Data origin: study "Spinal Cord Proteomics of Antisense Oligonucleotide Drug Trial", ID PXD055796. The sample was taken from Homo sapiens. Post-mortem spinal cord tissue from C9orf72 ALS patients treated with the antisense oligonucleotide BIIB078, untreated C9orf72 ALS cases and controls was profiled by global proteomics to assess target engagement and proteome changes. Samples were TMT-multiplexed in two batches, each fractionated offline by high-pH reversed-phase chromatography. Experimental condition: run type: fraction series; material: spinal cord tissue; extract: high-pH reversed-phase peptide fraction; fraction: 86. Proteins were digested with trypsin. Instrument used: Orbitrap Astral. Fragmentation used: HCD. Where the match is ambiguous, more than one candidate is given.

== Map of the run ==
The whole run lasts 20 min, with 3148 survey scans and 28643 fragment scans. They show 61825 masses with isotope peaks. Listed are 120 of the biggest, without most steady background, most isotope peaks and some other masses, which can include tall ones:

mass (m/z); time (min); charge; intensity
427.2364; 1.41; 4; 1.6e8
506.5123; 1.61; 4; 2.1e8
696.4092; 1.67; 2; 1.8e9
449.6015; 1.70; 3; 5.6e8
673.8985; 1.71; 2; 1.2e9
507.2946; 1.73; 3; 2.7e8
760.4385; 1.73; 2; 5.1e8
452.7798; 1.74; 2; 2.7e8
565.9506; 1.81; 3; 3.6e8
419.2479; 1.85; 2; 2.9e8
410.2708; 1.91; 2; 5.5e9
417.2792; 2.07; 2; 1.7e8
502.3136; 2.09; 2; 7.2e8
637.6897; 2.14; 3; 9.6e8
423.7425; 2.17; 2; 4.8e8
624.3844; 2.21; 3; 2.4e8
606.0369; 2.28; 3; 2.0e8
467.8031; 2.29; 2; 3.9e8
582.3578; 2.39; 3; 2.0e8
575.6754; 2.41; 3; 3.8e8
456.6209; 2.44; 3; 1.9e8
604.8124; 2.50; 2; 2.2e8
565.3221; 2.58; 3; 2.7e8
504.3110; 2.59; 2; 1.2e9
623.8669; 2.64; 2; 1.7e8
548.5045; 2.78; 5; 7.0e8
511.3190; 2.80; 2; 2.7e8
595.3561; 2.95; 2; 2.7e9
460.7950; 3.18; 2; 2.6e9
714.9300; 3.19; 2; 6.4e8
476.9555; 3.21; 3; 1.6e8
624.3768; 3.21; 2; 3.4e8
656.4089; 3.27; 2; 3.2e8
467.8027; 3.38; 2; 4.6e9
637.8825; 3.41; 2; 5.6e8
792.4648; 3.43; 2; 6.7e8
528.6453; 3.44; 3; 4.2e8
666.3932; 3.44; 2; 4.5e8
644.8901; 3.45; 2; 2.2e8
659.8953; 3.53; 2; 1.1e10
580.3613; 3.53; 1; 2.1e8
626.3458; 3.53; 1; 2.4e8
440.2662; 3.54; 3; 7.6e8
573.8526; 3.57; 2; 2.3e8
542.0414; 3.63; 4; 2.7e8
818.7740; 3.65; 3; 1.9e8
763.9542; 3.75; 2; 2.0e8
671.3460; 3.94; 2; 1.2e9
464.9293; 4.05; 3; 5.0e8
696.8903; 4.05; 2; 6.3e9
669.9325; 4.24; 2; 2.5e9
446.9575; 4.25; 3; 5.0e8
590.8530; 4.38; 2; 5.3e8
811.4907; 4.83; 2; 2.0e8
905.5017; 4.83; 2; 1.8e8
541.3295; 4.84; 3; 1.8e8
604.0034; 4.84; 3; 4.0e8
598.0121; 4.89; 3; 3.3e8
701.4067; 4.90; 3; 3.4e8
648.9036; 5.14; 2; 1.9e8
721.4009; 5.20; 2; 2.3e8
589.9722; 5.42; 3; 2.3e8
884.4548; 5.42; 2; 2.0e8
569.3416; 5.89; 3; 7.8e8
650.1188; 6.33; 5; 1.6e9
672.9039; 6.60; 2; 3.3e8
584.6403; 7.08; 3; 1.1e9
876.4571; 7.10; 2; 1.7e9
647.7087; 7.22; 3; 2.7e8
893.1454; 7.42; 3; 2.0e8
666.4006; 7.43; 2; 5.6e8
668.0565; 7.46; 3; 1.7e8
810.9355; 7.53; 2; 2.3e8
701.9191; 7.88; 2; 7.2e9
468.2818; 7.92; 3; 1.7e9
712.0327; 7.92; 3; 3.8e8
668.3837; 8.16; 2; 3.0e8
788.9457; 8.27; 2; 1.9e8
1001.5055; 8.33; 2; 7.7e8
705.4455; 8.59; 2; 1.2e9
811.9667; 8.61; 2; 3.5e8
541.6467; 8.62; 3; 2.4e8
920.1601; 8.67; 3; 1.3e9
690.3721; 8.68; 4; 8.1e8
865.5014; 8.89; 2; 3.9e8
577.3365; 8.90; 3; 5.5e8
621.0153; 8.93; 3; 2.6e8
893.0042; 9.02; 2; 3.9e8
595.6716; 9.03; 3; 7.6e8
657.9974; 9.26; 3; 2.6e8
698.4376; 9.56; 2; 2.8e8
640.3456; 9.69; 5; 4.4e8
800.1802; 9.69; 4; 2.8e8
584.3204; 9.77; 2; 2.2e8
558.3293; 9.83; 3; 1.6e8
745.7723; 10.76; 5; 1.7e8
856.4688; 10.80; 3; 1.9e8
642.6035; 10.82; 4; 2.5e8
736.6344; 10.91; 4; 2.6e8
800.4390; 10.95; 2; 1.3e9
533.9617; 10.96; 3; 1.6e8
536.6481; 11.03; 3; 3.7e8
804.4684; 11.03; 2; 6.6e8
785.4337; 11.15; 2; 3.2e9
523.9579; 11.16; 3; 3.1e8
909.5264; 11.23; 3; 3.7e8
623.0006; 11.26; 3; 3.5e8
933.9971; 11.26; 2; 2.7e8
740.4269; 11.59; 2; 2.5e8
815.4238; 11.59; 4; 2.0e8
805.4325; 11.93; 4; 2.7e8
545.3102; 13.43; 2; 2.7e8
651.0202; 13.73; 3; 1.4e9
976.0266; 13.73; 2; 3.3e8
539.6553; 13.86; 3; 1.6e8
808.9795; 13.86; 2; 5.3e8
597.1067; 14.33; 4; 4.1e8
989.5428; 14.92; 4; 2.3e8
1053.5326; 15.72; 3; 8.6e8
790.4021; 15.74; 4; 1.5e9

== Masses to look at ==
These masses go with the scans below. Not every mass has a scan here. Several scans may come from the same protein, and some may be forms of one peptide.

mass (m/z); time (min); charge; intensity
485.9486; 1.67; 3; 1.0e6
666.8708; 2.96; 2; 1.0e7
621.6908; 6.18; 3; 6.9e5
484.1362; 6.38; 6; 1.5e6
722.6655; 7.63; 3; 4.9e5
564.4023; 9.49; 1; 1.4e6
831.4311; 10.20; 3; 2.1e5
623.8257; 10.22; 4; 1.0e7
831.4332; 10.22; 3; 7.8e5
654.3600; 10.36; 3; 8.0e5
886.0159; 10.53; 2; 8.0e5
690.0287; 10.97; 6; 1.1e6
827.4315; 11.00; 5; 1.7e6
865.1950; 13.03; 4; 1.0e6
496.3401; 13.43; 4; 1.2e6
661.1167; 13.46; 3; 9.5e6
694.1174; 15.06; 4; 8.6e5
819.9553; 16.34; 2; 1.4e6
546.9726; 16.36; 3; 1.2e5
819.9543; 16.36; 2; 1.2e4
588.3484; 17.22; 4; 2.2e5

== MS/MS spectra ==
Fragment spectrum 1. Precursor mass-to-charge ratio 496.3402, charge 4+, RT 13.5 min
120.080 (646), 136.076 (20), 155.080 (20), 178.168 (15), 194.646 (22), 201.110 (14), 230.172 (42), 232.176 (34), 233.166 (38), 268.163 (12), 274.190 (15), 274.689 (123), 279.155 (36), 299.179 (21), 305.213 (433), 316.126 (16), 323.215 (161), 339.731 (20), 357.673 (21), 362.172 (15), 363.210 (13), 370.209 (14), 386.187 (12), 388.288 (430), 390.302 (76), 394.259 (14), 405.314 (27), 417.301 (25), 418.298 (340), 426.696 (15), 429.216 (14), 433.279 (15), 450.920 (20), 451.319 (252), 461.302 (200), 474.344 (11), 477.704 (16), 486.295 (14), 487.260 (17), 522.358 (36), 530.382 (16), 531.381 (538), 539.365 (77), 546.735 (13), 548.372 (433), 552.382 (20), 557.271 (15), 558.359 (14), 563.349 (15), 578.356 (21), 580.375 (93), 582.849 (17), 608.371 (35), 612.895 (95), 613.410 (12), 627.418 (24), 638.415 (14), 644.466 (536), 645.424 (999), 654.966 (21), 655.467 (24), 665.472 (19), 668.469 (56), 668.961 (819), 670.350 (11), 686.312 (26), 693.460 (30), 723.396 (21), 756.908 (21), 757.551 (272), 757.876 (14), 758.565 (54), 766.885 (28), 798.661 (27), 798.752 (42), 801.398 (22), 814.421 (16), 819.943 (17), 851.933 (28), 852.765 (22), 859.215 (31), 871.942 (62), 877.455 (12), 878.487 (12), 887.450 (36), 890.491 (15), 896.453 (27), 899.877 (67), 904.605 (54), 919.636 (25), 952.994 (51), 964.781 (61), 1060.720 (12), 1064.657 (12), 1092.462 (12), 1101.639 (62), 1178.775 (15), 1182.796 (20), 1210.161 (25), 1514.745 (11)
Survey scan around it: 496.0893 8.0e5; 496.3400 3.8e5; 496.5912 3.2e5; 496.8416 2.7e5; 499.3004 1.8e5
Ions assigned: 120.080 imm(F), 274.689 y2 2+, 305.213 whole tag, 323.215 y3 2+, 390.302 a1, 418.298 b1, 451.319 y1, 531.381 b2, 539.365 y4 2+, 548.372 y2, 552.382 FK(tmtpro)-CO internal, 580.375 FK(tmtpro) internal, 612.895 y5 2+, 644.466 b3, 645.424 y3, 668.961 b6 2+, 693.460 LFK(tmtpro) internal, 757.551 b4
Candidates:
  (tmtpro)-ILLLFK(tmtpro)PPK(tmtpro) with an M+1 precursor (prob. 99%)

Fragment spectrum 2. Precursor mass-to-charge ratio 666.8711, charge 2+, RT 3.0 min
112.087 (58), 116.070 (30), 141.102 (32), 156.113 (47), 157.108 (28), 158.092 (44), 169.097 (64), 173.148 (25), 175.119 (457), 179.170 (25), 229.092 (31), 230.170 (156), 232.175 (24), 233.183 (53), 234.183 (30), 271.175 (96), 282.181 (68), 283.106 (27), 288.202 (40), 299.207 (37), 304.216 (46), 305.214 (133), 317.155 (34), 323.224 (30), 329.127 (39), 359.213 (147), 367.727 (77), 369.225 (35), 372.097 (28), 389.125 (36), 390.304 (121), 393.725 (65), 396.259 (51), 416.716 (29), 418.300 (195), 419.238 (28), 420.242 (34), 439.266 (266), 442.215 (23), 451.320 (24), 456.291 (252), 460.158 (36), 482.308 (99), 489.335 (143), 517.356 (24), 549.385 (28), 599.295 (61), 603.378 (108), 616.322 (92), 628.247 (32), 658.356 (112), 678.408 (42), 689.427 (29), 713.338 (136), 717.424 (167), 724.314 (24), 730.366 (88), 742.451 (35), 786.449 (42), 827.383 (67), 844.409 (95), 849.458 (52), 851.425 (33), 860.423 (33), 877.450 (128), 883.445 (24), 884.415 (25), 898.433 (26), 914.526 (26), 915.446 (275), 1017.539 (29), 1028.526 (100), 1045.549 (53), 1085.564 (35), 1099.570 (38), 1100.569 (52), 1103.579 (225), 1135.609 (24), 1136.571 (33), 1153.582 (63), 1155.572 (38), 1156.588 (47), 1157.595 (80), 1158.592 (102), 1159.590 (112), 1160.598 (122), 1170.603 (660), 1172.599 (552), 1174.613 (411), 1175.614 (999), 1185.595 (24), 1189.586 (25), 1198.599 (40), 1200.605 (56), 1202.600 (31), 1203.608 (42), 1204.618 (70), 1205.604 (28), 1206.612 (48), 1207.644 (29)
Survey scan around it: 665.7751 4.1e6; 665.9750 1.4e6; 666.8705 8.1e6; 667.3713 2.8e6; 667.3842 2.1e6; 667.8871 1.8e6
Ions assigned: 112.087 imm(R-NH3), 157.108 y1-H2O, 158.092 y1-NH3, 175.119 y1, 271.175 y2-NH3, 282.181 PAL internal, 288.202 y2, 305.214 whole tag, 329.127 C(cam)PA internal, 389.125 NNC(cam) internal, 390.304 a1, 418.300 b1, 439.266 y4-NH3, 456.291 y4, 460.158 ANNC(cam) internal, 489.335 b2, 599.295 y5-NH3, 603.378 b3, 616.322 y5, 658.356 parent-NH3 2+, 689.427 a4, 713.338 y6-NH3, 717.424 b4, 730.366 y6, 827.383 y7-NH3, 844.409 y7, 849.458 a5, 860.423 b5-NH3, 877.450 b5, 915.446 y8, 1017.539 a7, 1045.549 b7
Candidates:
  (tmtpro)-LANNC(cam)PALR (prob. 99%)

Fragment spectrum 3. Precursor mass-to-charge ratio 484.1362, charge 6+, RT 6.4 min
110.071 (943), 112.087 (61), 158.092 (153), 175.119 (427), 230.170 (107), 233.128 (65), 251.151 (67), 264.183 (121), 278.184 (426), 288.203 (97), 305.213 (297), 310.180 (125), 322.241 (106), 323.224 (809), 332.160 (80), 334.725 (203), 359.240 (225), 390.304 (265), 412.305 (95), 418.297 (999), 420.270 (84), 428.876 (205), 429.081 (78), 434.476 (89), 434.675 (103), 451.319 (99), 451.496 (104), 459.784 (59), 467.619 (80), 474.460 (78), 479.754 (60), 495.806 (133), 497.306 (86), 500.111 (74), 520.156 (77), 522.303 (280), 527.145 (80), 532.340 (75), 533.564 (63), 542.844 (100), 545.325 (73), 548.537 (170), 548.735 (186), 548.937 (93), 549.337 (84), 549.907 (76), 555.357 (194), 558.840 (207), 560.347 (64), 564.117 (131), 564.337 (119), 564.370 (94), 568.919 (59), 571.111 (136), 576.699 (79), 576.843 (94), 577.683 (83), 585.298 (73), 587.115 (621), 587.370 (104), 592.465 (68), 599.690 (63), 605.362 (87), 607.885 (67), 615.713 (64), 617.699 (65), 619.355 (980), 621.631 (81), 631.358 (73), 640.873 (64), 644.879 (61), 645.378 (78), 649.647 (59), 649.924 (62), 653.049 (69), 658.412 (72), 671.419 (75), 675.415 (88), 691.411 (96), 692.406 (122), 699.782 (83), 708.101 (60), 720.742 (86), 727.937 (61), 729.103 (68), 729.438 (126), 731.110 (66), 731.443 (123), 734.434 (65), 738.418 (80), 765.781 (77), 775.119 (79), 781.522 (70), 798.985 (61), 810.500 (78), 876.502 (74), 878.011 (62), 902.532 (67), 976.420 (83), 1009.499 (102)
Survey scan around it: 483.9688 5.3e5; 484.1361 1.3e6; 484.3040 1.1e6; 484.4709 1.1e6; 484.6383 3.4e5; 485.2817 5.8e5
Ions assigned: no ion series assigned
Candidates: unassigned

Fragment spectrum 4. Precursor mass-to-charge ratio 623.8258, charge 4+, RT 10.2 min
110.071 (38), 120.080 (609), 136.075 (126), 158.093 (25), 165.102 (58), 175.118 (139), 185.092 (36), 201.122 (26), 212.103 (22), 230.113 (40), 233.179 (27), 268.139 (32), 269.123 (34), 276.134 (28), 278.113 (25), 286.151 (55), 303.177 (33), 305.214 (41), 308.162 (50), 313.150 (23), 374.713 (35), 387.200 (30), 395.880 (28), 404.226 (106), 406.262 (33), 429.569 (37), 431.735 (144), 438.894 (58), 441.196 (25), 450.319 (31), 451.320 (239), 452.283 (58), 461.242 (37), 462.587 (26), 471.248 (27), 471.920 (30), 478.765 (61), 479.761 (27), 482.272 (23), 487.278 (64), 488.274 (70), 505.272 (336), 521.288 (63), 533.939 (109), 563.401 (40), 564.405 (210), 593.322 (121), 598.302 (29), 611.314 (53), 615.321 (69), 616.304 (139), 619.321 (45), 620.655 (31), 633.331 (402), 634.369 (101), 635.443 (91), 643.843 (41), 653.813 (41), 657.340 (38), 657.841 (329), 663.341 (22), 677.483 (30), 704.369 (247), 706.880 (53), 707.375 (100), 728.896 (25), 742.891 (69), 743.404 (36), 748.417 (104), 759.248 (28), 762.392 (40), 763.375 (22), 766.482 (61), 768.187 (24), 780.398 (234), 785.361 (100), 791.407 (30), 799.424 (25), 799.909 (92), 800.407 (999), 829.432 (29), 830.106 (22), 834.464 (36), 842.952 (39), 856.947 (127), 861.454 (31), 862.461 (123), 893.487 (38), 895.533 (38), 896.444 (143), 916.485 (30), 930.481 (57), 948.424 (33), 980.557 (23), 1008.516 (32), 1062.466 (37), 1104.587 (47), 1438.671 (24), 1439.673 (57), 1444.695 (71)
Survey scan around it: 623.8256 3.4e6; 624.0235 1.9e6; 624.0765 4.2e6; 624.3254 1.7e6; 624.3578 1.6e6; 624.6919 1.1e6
Ions assigned: 110.071 imm(H), 120.080 imm(F), 158.093 y1-NH3, 175.118 y1, 212.103 QT-H2O internal, 230.113 QT internal, 276.134 FQ internal, 286.151 y2-NH3, 303.177 y2, 305.214 whole tag, 308.162 y5-H2O 2+, 387.200 y3-NH3, 395.880 b7 3+, 404.226 y3, 438.894 b8 3+, 441.196 PDEV internal, 452.283 b1, 471.920 b9 3+, 478.765 b5-NH3 2+, 482.272 DLRP internal, 487.278 b5 2+, 505.272 y4, 533.939 b11 3+, 593.322 b7 2+, 615.321 y5-H2O, 616.304 y5-NH3, 619.321 parent-H2O 4+, 620.655 b13 3+, 633.331 y5, 657.841 b8 2+, 663.341 b14 3+, 704.369 b3, 707.375 b9 2+, 742.891 b10 2+, 762.392 y6-H2O, 763.375 y6-NH3, 780.398 y6, 791.407 b11-H2O 2+, 800.407 b11 2+, 856.947 b12 2+, 893.487 y7, 930.481 b13 2+, 1008.516 y8
Candidates:
  (tmtpro)-FHDLRPDEVADLFQTTQR (prob. 99%)

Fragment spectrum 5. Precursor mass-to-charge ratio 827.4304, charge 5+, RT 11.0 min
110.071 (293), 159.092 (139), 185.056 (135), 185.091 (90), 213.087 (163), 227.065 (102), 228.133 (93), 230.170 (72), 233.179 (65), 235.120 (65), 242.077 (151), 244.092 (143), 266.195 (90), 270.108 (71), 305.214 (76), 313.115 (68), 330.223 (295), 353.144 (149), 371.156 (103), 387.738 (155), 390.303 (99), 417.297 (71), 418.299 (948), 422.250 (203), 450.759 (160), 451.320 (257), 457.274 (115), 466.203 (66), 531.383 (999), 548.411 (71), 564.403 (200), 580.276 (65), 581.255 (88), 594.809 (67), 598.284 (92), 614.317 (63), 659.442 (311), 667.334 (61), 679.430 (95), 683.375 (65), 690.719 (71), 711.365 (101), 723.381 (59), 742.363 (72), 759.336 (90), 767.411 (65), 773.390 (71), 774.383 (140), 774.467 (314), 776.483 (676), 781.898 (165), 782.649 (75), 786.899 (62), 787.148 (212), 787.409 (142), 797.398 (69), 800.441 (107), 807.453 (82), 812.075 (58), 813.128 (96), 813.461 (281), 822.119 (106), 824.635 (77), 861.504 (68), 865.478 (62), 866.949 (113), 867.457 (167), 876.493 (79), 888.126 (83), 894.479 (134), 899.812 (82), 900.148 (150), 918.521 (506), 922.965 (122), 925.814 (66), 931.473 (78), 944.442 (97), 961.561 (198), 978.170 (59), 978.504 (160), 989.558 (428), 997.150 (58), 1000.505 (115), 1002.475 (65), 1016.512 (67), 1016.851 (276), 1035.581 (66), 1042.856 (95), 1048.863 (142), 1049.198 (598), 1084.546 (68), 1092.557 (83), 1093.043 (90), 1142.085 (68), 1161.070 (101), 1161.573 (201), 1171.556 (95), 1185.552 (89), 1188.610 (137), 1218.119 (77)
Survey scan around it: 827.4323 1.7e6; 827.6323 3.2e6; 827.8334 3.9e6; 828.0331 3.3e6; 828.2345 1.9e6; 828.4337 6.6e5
Ions assigned: 110.071 imm(H), 185.091 PD-CO internal, 213.087 PD internal, 228.133 LN internal, 235.120 HP internal, 244.092 QD internal, 270.108 PDG internal, 305.214 whole tag, 371.156 PDGT internal, 390.303 a1, 418.299 b1, 451.320 y1, 457.274 y5 2+, 466.203 QHEA internal, 531.383 b2, 564.403 y2, 594.809 y7 2+, 598.284 PDGTLN internal, 659.442 b3, 679.430 y3, 773.390 y10-NH3 2+, 774.383 y17 3+, 774.467 b4, 776.483 y4, 781.898 y10 2+, 812.075 y18 3+, 861.504 b5, 866.949 y12 2+, 867.457 y12 2+ isotope, 918.521 b6, 922.965 y13-NH3 2+, 931.473 y13 2+, 961.561 a7, 978.170 y23 3+, 978.504 y23 3+ isotope, 989.558 b7, 1016.512 y24 3+, 1048.863 y25 3+, 1092.557 y16 2+, 1161.070 y17 2+, 1161.573 y17 2+ isotope, 1171.556 y7-NH3, 1188.610 y7
Candidates:
  (tmtpro)-LLQDSGAPDGTLNIIHGQHEAVNFIC(cam)DHPDIK(tmtpro) (prob. 99%)

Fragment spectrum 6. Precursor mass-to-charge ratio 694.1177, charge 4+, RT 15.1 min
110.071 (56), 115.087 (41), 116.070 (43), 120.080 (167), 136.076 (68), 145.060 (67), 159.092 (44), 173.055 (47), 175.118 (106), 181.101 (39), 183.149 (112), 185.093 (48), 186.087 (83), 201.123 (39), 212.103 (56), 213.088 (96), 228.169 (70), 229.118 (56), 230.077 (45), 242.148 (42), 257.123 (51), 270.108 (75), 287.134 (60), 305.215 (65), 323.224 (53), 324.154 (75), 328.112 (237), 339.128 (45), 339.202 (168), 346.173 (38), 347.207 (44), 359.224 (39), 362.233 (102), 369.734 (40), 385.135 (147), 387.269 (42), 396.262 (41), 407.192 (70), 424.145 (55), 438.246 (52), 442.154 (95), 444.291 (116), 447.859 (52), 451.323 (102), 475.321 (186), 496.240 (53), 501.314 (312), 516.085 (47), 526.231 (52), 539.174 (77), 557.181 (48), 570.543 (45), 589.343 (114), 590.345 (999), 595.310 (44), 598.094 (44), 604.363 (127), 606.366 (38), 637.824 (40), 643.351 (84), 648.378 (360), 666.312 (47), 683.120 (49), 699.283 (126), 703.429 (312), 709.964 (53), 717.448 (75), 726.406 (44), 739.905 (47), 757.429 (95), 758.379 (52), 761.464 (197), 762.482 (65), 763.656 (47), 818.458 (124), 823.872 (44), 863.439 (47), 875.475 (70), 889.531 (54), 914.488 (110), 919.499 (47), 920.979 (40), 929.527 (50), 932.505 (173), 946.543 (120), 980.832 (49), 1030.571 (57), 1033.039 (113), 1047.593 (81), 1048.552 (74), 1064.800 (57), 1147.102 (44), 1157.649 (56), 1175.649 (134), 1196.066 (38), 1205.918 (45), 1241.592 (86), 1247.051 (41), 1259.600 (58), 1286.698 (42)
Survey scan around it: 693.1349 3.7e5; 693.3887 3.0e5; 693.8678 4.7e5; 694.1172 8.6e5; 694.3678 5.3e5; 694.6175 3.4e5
Ions assigned: 120.080 imm(F), 145.060 N(deam)G-CO internal, 173.055 N(deam)G internal, 175.118 y1, 185.093 PD-CO internal, 186.087 GQ internal, 201.123 LD-CO internal, 212.103 GGP internal, 213.088 PD internal, 229.118 LD internal, 230.077 N(deam)GG internal, 242.148 LQ internal, 257.123 QQ internal, 270.108 GPD internal, 287.134 QTG internal, 305.215 whole tag, 328.112 PDD internal, 339.202 PLQ internal, 362.233 b1, 385.135 GPDD internal, 387.269 y3, 444.291 y4, 475.321 b2, 501.314 y5, 590.345 b3, 643.351 y12-H2O 2+, 648.378 y6, 703.429 b4, 757.429 y14 2+, 761.464 y7, 818.458 b5, 863.439 y16-H2O 2+, 875.475 b6, 889.531 y8, 914.488 b7-H2O, 920.979 y17 2+, 929.527 y9-NH3, 932.505 b7, 946.543 y9, 1030.571 y10-NH3, 1047.593 y10, 1157.649 y11-H2O, 1175.649 y11, 1241.592 b10-H2O, 1259.600 b10, 1286.698 y12-NH3
Candidates:
  (tmtpro)-GLDLN(deam)GGPDDPLQQTGQLFGGLVR with an M+1 precursor (prob. 90%)

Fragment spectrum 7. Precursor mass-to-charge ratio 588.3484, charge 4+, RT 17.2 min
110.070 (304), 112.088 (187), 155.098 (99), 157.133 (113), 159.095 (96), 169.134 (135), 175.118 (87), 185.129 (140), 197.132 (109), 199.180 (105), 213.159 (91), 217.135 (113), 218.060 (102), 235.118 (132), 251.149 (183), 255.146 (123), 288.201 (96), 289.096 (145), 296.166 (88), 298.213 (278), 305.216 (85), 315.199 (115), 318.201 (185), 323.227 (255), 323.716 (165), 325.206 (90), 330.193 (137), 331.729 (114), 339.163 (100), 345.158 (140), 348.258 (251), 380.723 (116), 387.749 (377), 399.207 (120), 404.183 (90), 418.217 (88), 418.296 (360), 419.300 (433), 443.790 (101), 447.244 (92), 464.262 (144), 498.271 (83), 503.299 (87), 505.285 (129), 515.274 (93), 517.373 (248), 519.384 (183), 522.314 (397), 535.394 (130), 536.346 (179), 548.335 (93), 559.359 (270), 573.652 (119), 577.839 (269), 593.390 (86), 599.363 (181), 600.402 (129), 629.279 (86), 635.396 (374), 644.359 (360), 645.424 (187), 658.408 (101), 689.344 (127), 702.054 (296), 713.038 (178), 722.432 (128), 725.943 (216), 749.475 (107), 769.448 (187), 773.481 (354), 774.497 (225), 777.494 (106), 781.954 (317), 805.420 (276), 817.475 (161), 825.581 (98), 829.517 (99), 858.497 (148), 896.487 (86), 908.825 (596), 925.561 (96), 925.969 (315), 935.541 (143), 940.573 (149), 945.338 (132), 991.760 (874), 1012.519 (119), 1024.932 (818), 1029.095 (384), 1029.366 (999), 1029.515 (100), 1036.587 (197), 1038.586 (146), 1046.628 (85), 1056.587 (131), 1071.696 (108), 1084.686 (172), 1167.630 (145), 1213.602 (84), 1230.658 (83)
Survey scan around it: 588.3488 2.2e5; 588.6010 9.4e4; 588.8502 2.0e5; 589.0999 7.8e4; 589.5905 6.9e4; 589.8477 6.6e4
Ions assigned: 110.070 imm(H), 112.088 imm(R-NH3), 175.118 y1, 288.201 y2, 305.216 whole tag, 318.201 y5 2+, 418.296 b1, 505.285 y4-NH3, 517.373 b2, 522.314 y4, 635.396 y5, 645.424 b3, 773.481 b4, 940.573 b6-NH3
Candidates:
  (tmtpro)-IVQQIAILMGC(cam)AILPHLR (prob. 99%)

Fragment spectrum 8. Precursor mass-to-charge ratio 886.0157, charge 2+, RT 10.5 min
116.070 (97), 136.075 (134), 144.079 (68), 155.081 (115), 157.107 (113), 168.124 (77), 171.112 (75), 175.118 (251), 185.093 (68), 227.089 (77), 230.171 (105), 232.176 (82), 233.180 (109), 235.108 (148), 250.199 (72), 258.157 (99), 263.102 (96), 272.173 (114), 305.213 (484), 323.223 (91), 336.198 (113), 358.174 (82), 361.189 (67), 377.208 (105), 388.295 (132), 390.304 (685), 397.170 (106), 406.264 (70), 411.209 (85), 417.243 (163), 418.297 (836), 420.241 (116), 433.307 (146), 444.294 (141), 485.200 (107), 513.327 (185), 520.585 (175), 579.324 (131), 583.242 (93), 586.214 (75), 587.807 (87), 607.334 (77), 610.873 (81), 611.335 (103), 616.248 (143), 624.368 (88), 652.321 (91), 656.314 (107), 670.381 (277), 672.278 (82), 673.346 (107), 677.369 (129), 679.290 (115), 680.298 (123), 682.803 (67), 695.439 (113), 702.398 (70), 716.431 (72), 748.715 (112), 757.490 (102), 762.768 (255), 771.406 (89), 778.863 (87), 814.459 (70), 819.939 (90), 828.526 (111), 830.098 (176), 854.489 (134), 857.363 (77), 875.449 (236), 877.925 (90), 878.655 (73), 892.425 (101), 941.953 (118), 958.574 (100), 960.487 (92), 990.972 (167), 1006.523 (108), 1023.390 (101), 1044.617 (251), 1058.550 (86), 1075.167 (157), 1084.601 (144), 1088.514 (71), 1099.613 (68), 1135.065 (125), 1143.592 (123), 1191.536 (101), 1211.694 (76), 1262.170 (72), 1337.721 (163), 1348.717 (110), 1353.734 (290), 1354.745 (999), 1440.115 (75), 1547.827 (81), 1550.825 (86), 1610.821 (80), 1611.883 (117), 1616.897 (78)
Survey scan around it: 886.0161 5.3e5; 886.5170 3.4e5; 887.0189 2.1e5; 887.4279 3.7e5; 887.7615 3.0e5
Ions assigned: 157.107 y1-H2O, 175.118 y1, 305.213 whole tag, 390.304 a1, 397.170 PPDS internal, 418.297 b1, 444.294 y4, 677.369 y13 2+, 757.490 y7, 814.459 b5, 828.526 y8, 1353.734 y13
Candidates:
  (tmtpro)-IPPDSEATLVLVGR (prob. 99%)

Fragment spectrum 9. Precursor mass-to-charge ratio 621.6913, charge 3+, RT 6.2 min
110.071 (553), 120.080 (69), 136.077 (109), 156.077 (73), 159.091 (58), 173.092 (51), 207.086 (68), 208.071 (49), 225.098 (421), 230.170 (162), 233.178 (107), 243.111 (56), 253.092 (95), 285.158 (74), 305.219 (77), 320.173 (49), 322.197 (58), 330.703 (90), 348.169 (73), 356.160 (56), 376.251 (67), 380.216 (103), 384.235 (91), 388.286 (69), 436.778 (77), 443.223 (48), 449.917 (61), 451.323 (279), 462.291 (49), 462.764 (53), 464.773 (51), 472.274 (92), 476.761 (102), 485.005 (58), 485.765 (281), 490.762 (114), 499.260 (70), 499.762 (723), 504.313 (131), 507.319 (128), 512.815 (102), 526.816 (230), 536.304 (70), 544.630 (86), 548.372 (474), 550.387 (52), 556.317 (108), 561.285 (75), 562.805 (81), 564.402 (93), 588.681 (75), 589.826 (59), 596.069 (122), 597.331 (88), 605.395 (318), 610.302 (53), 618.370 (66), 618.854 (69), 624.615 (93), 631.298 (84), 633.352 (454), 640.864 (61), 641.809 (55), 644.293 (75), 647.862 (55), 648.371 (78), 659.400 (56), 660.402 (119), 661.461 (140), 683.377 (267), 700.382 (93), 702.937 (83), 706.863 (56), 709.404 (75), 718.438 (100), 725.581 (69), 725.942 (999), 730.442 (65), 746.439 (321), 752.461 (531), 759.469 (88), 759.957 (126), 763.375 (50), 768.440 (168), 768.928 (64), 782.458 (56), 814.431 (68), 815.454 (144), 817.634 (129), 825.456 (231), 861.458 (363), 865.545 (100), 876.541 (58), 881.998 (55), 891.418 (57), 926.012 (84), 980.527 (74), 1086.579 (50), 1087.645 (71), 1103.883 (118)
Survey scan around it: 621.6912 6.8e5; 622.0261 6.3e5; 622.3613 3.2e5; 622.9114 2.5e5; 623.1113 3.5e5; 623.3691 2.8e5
Ions assigned: 110.071 imm(H), 120.080 imm(F), 376.251 b1, 451.323 y1, 490.762 b6-H2O 2+, 499.762 b6 2+, 504.313 b2, 548.372 y2, 556.317 b7 2+, 605.395 y3, 633.352 b3, 718.438 a4, 746.439 b4, 752.461 y4, 861.458 b5, 865.545 y5, 980.527 b6-H2O
Candidates:
  (tmtpro)-AQEIN(deam)HLFGPK(tmtpro) (prob. 99%)

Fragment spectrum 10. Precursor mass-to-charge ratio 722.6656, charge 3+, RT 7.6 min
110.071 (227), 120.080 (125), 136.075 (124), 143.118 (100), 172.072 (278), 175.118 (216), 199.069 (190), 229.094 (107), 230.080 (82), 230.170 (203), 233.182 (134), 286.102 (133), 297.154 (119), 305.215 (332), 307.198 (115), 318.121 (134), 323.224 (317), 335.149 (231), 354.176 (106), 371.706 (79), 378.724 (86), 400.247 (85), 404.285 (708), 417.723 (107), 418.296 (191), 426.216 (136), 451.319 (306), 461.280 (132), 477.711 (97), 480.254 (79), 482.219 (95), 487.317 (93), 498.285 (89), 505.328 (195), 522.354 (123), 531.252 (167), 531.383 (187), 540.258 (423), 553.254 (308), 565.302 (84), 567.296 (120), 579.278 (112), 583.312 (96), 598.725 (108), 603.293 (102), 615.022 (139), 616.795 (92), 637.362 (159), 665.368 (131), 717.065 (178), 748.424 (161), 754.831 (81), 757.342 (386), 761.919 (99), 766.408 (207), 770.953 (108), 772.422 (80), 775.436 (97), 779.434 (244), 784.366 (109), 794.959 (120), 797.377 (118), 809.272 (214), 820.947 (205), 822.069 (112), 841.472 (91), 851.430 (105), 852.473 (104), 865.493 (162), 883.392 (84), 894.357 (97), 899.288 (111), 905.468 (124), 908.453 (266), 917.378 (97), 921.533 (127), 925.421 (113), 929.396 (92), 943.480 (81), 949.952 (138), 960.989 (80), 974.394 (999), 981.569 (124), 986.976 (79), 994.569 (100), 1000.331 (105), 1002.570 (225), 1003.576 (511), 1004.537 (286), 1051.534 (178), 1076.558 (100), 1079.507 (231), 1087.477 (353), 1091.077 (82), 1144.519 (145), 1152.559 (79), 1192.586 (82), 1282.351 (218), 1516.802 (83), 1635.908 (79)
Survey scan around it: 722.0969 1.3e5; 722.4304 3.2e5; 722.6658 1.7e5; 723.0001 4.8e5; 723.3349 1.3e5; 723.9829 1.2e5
Ions assigned: 120.080 imm(F), 175.118 y1, 229.094 GGN internal, 305.215 whole tag, 318.121 y2-NH3, 335.149 y2, 404.285 b1, 482.219 y3, 487.317 b2-H2O, 505.328 b2, 553.254 y4, 637.362 a3, 665.368 b3, 757.342 y6, 851.430 b5, 908.453 b6, 917.378 y7, 974.394 y8, 1079.507 b8, 1087.477 y9, 1144.519 y10, 1192.586 b9
Candidates:
  (tmtpro)-VTC(cam)EGGNGLGC(cam)GFAFC(cam)R (prob. 99%)

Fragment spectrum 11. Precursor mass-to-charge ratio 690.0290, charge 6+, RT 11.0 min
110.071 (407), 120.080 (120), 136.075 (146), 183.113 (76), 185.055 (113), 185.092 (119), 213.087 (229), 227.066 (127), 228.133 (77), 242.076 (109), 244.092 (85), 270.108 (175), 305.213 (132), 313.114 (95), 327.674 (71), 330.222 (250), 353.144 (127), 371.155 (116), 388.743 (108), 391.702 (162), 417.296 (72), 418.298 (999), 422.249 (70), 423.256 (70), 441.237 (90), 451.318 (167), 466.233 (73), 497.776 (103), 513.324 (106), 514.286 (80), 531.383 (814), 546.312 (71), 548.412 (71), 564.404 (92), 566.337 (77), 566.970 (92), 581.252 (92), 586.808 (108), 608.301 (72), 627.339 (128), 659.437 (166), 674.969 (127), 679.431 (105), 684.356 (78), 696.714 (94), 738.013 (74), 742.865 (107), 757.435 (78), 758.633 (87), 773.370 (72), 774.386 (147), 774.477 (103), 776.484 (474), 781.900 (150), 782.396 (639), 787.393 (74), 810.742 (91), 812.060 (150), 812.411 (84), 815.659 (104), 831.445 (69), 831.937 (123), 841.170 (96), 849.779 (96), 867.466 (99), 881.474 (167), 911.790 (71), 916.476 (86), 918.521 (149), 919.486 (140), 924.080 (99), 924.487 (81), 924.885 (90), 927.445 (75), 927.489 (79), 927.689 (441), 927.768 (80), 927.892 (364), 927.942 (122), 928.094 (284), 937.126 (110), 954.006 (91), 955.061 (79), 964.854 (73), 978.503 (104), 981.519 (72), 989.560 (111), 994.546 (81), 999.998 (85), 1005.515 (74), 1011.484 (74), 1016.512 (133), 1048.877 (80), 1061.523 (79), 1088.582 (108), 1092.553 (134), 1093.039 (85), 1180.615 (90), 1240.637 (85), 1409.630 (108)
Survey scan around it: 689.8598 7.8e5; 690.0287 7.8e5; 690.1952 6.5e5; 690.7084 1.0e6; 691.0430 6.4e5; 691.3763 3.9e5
Ions assigned: 110.071 imm(H), 120.080 imm(F), 270.108 PDG internal, 305.213 whole tag, 371.155 PDGT internal, 388.743 y4 2+, 418.298 b1, 451.318 y1, 531.383 b2, 564.404 y2, 659.437 b3, 679.431 y3, 757.435 b4-NH3, 774.386 y17 3+, 774.477 b4, 776.484 y4, 781.900 y10 2+, 782.396 y10 2+ isotope, 831.445 y11 2+, 849.779 y19 3+, 918.521 b6, 989.560 b7, 999.998 y14 2+, 1016.512 y24 3+, 1048.877 y25 3+, 1092.553 y16 2+, 1240.637 b10-H2O
Candidates:
  (tmtpro)-LLQDSGAPDGTLNIIHGQHEAVNFIC(cam)DHPDIK(tmtpro) with an M+2 precursor (prob. 98%)

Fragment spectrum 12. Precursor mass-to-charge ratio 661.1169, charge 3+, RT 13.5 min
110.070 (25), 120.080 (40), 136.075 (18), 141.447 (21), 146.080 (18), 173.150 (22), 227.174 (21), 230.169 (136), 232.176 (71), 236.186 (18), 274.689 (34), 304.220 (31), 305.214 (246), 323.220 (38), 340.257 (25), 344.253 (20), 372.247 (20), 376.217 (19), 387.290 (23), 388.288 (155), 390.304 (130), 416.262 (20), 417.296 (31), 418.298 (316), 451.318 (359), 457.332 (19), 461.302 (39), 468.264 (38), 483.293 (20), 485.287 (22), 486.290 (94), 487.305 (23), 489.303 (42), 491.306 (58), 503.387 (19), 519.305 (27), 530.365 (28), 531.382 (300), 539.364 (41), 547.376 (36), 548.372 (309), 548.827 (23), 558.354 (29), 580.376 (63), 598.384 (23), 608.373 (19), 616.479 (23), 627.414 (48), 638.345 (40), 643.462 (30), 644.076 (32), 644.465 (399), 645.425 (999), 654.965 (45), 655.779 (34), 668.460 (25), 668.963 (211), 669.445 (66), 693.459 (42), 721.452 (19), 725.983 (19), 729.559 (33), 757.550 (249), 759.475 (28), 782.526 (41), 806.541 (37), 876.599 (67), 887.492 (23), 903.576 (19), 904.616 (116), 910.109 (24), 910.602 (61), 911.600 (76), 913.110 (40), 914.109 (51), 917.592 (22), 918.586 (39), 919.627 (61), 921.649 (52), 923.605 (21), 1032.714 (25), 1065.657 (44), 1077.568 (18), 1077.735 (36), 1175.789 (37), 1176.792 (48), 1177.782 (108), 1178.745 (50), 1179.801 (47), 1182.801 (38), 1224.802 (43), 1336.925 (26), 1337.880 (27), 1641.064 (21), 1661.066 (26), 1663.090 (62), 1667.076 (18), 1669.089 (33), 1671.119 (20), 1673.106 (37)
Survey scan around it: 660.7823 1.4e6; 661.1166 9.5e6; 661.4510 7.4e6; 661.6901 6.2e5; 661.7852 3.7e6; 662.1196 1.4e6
Ions assigned: 120.080 imm(F), 227.174 LL internal, 274.689 y2 2+, 305.214 whole tag, 323.220 y3 2+, 340.257 LLL internal, 390.304 a1, 418.298 b1, 451.318 y1, 503.387 a2, 530.365 y2-H2O, 531.382 b2, 539.364 y4 2+, 548.372 y2, 580.376 FK(tmtpro) internal, 616.479 a3, 627.414 y3-H2O, 644.465 b3, 645.425 y3, 668.963 b6 2+, 669.445 y6 2+, 693.459 LFK(tmtpro) internal, 725.983 y7 2+, 729.559 a4, 757.550 b4, 782.526 y8 2+, 806.541 LLFK(tmtpro) internal, 904.616 b5, 1077.735 y4, 1224.802 y5, 1336.925 b6, 1337.880 y6
Candidates:
  (tmtpro)-ILLLFK(tmtpro)PPK(tmtpro) (prob. 99%)

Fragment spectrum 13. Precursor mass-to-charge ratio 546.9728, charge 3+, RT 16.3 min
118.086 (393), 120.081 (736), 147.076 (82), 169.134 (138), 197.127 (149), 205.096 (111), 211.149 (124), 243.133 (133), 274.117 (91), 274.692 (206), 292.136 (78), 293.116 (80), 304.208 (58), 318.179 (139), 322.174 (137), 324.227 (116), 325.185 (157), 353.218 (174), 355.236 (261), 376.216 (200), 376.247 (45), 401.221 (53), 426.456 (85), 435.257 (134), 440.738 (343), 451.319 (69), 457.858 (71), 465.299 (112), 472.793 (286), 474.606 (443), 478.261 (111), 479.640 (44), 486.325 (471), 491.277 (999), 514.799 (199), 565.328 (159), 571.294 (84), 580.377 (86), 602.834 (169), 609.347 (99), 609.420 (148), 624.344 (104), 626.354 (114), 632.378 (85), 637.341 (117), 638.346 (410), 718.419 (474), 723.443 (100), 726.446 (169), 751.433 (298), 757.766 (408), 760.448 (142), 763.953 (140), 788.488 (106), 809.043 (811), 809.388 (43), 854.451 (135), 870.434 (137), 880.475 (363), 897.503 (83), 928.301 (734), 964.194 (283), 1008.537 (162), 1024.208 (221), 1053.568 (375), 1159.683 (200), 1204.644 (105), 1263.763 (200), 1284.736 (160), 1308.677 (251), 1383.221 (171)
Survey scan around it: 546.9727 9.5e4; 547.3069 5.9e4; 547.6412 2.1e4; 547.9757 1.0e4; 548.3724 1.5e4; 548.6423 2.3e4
Ions assigned: 118.086 y1, 120.081 imm(F), 318.179 LGF internal, 322.174 y3, 325.185 QPV internal, 376.247 b1, 435.257 y4, 491.277 b2, 638.346 b3, 751.433 b4, 880.475 b5, 1008.537 b6, 1204.644 b8
Candidates:
  (tmtpro)-ADFLEQPVLGFV (prob. 99%)

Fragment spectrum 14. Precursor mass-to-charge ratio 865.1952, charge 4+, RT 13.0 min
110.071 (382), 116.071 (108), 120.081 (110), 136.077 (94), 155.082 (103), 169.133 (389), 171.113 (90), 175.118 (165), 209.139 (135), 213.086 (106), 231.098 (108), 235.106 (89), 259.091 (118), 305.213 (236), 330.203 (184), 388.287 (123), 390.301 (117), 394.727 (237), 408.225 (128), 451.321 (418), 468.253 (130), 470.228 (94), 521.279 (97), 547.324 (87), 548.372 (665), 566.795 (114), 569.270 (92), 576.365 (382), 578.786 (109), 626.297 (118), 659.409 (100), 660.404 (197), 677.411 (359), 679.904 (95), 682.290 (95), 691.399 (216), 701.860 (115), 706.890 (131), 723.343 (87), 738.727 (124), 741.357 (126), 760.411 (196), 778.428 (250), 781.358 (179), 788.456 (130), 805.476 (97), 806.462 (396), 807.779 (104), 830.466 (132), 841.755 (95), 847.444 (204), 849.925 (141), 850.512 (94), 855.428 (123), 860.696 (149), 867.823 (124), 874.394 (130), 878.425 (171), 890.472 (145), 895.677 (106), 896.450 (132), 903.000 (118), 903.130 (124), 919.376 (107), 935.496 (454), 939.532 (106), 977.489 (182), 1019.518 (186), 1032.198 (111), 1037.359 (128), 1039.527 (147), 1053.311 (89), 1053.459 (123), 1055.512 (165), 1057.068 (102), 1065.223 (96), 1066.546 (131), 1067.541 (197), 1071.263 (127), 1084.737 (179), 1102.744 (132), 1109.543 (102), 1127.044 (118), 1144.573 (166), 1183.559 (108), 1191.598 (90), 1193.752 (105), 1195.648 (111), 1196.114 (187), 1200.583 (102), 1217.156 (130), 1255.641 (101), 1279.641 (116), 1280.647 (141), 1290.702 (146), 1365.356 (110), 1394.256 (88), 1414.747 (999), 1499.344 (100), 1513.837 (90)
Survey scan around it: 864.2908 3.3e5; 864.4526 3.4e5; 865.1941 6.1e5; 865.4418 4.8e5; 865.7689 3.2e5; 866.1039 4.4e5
Ions assigned: 110.071 imm(H), 175.118 y1, 305.213 whole tag, 547.324 y5, 548.372 a3, 576.365 b3, 659.409 b4-H2O, 660.404 y6, 677.411 b4, 788.456 y7, 806.462 b5, 860.696 parent-NH3 4+, 890.472 y16 2+, 935.496 b6, 1019.518 y9, 1066.546 b7, 1067.541 b7 isotope, 1196.114 y22 2+, 1414.747 y13, 1513.837 y14
Candidates:
  (tmtpro)-TGITEEMPVGTAWEHVPGLQAC(cam)QLALSTR with an M+1 precursor (prob. 90%)

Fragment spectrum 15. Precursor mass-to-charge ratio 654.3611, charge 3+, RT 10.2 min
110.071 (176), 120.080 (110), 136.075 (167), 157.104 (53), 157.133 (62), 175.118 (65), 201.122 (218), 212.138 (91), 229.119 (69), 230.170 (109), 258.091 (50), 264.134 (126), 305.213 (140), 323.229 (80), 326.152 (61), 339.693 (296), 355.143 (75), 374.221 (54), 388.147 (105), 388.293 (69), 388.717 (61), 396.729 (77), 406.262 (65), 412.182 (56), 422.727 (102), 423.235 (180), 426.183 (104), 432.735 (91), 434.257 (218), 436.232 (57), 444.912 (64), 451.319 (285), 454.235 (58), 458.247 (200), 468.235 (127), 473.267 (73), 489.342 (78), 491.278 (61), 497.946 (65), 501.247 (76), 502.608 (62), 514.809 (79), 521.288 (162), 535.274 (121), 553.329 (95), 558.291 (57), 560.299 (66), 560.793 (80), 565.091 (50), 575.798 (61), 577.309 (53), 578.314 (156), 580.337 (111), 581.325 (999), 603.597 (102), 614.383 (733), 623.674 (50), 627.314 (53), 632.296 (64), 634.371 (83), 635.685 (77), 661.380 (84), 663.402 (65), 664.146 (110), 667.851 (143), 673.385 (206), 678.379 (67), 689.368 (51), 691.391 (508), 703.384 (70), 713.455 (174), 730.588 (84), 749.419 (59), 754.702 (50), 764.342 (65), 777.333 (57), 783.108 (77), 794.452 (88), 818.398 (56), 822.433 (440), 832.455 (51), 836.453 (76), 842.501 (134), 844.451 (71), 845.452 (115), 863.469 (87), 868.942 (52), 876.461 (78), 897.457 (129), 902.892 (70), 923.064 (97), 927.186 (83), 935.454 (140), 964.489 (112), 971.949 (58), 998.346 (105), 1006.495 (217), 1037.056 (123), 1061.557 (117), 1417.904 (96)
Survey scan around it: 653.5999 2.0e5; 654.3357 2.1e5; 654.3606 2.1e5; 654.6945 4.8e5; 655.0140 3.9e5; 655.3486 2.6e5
Ions assigned: 120.080 imm(F), 136.075 imm(Y), 305.213 whole tag, 355.143 PPC(cam) internal, 406.262 a1, 426.183 PPC(cam)A internal, 434.257 b1, 451.319 y1, 553.329 a2, 581.325 b2, 614.383 y2, 678.379 b3, 713.455 y3, 842.501 y4, 935.454 b5, 1006.495 b6
Candidates:
  (tmtpro)-EFPPC(cam)AIEVYK(tmtpro) (prob. 99%)

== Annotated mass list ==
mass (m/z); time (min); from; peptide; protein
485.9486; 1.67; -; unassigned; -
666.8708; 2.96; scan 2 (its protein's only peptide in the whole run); (tmtpro)-LANNC(cam)PALR; RPL30 (rests on one peptide)
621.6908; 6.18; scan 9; (tmtpro)-AQEIN(deam)HLFGPK(tmtpro); ASPA
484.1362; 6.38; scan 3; unassigned; -
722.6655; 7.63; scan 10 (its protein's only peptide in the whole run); (tmtpro)-VTC(cam)EGGNGLGC(cam)GFAFC(cam)R; PRKN (rests on one peptide)
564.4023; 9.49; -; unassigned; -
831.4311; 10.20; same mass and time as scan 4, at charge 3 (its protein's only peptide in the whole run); (tmtpro)-FHDLRPDEVADLFQTTQR; FHIT (rests on one peptide)
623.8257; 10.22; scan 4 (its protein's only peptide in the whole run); (tmtpro)-FHDLRPDEVADLFQTTQR; FHIT (rests on one peptide)
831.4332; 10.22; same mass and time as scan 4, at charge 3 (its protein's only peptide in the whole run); (tmtpro)-FHDLRPDEVADLFQTTQR; FHIT (rests on one peptide)
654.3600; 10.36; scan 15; (tmtpro)-EFPPC(cam)AIEVYK(tmtpro); ASPA
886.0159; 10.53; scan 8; (tmtpro)-IPPDSEATLVLVGR; SLC4A1
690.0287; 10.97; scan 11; (tmtpro)-LLQDSGAPDGTLNIIHGQHEAVNFIC(cam)DHPDIK(tmtpro) with an M+2 precursor; ALDH6A1
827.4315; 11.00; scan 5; (tmtpro)-LLQDSGAPDGTLNIIHGQHEAVNFIC(cam)DHPDIK(tmtpro); ALDH6A1
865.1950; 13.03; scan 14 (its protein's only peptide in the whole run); (tmtpro)-TGITEEMPVGTAWEHVPGLQAC(cam)QLALSTR with an M+1 precursor; TECPR2 (rests on one peptide)
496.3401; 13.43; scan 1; (tmtpro)-ILLLFK(tmtpro)PPK(tmtpro) with an M+1 precursor; SLC4A1
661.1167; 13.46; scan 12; (tmtpro)-ILLLFK(tmtpro)PPK(tmtpro); SLC4A1
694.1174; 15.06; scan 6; (tmtpro)-GLDLN(deam)GGPDDPLQQTGQLFGGLVR with an M+1 precursor; SLC4A1
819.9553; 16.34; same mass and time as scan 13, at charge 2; (tmtpro)-ADFLEQPVLGFV; SLC4A1
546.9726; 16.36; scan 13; (tmtpro)-ADFLEQPVLGFV; SLC4A1
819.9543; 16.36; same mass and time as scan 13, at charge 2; (tmtpro)-ADFLEQPVLGFV; SLC4A1
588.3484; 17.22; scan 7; (tmtpro)-IVQQIAILMGC(cam)AILPHLR; SF3B1

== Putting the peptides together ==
- Scans 1, 6, 8, 12 and 13: 4 peptides of Band 3 anion transport protein (SLC4A1, P02730). These scans cover residues 220-245, 361-384 and 809-817 of its 911 residues.
- Scans 9 and 15: 2 peptides of Aspartoacylase (ASPA, P45381). These scans cover residues 93-103 and 214-224 of its 313 residues.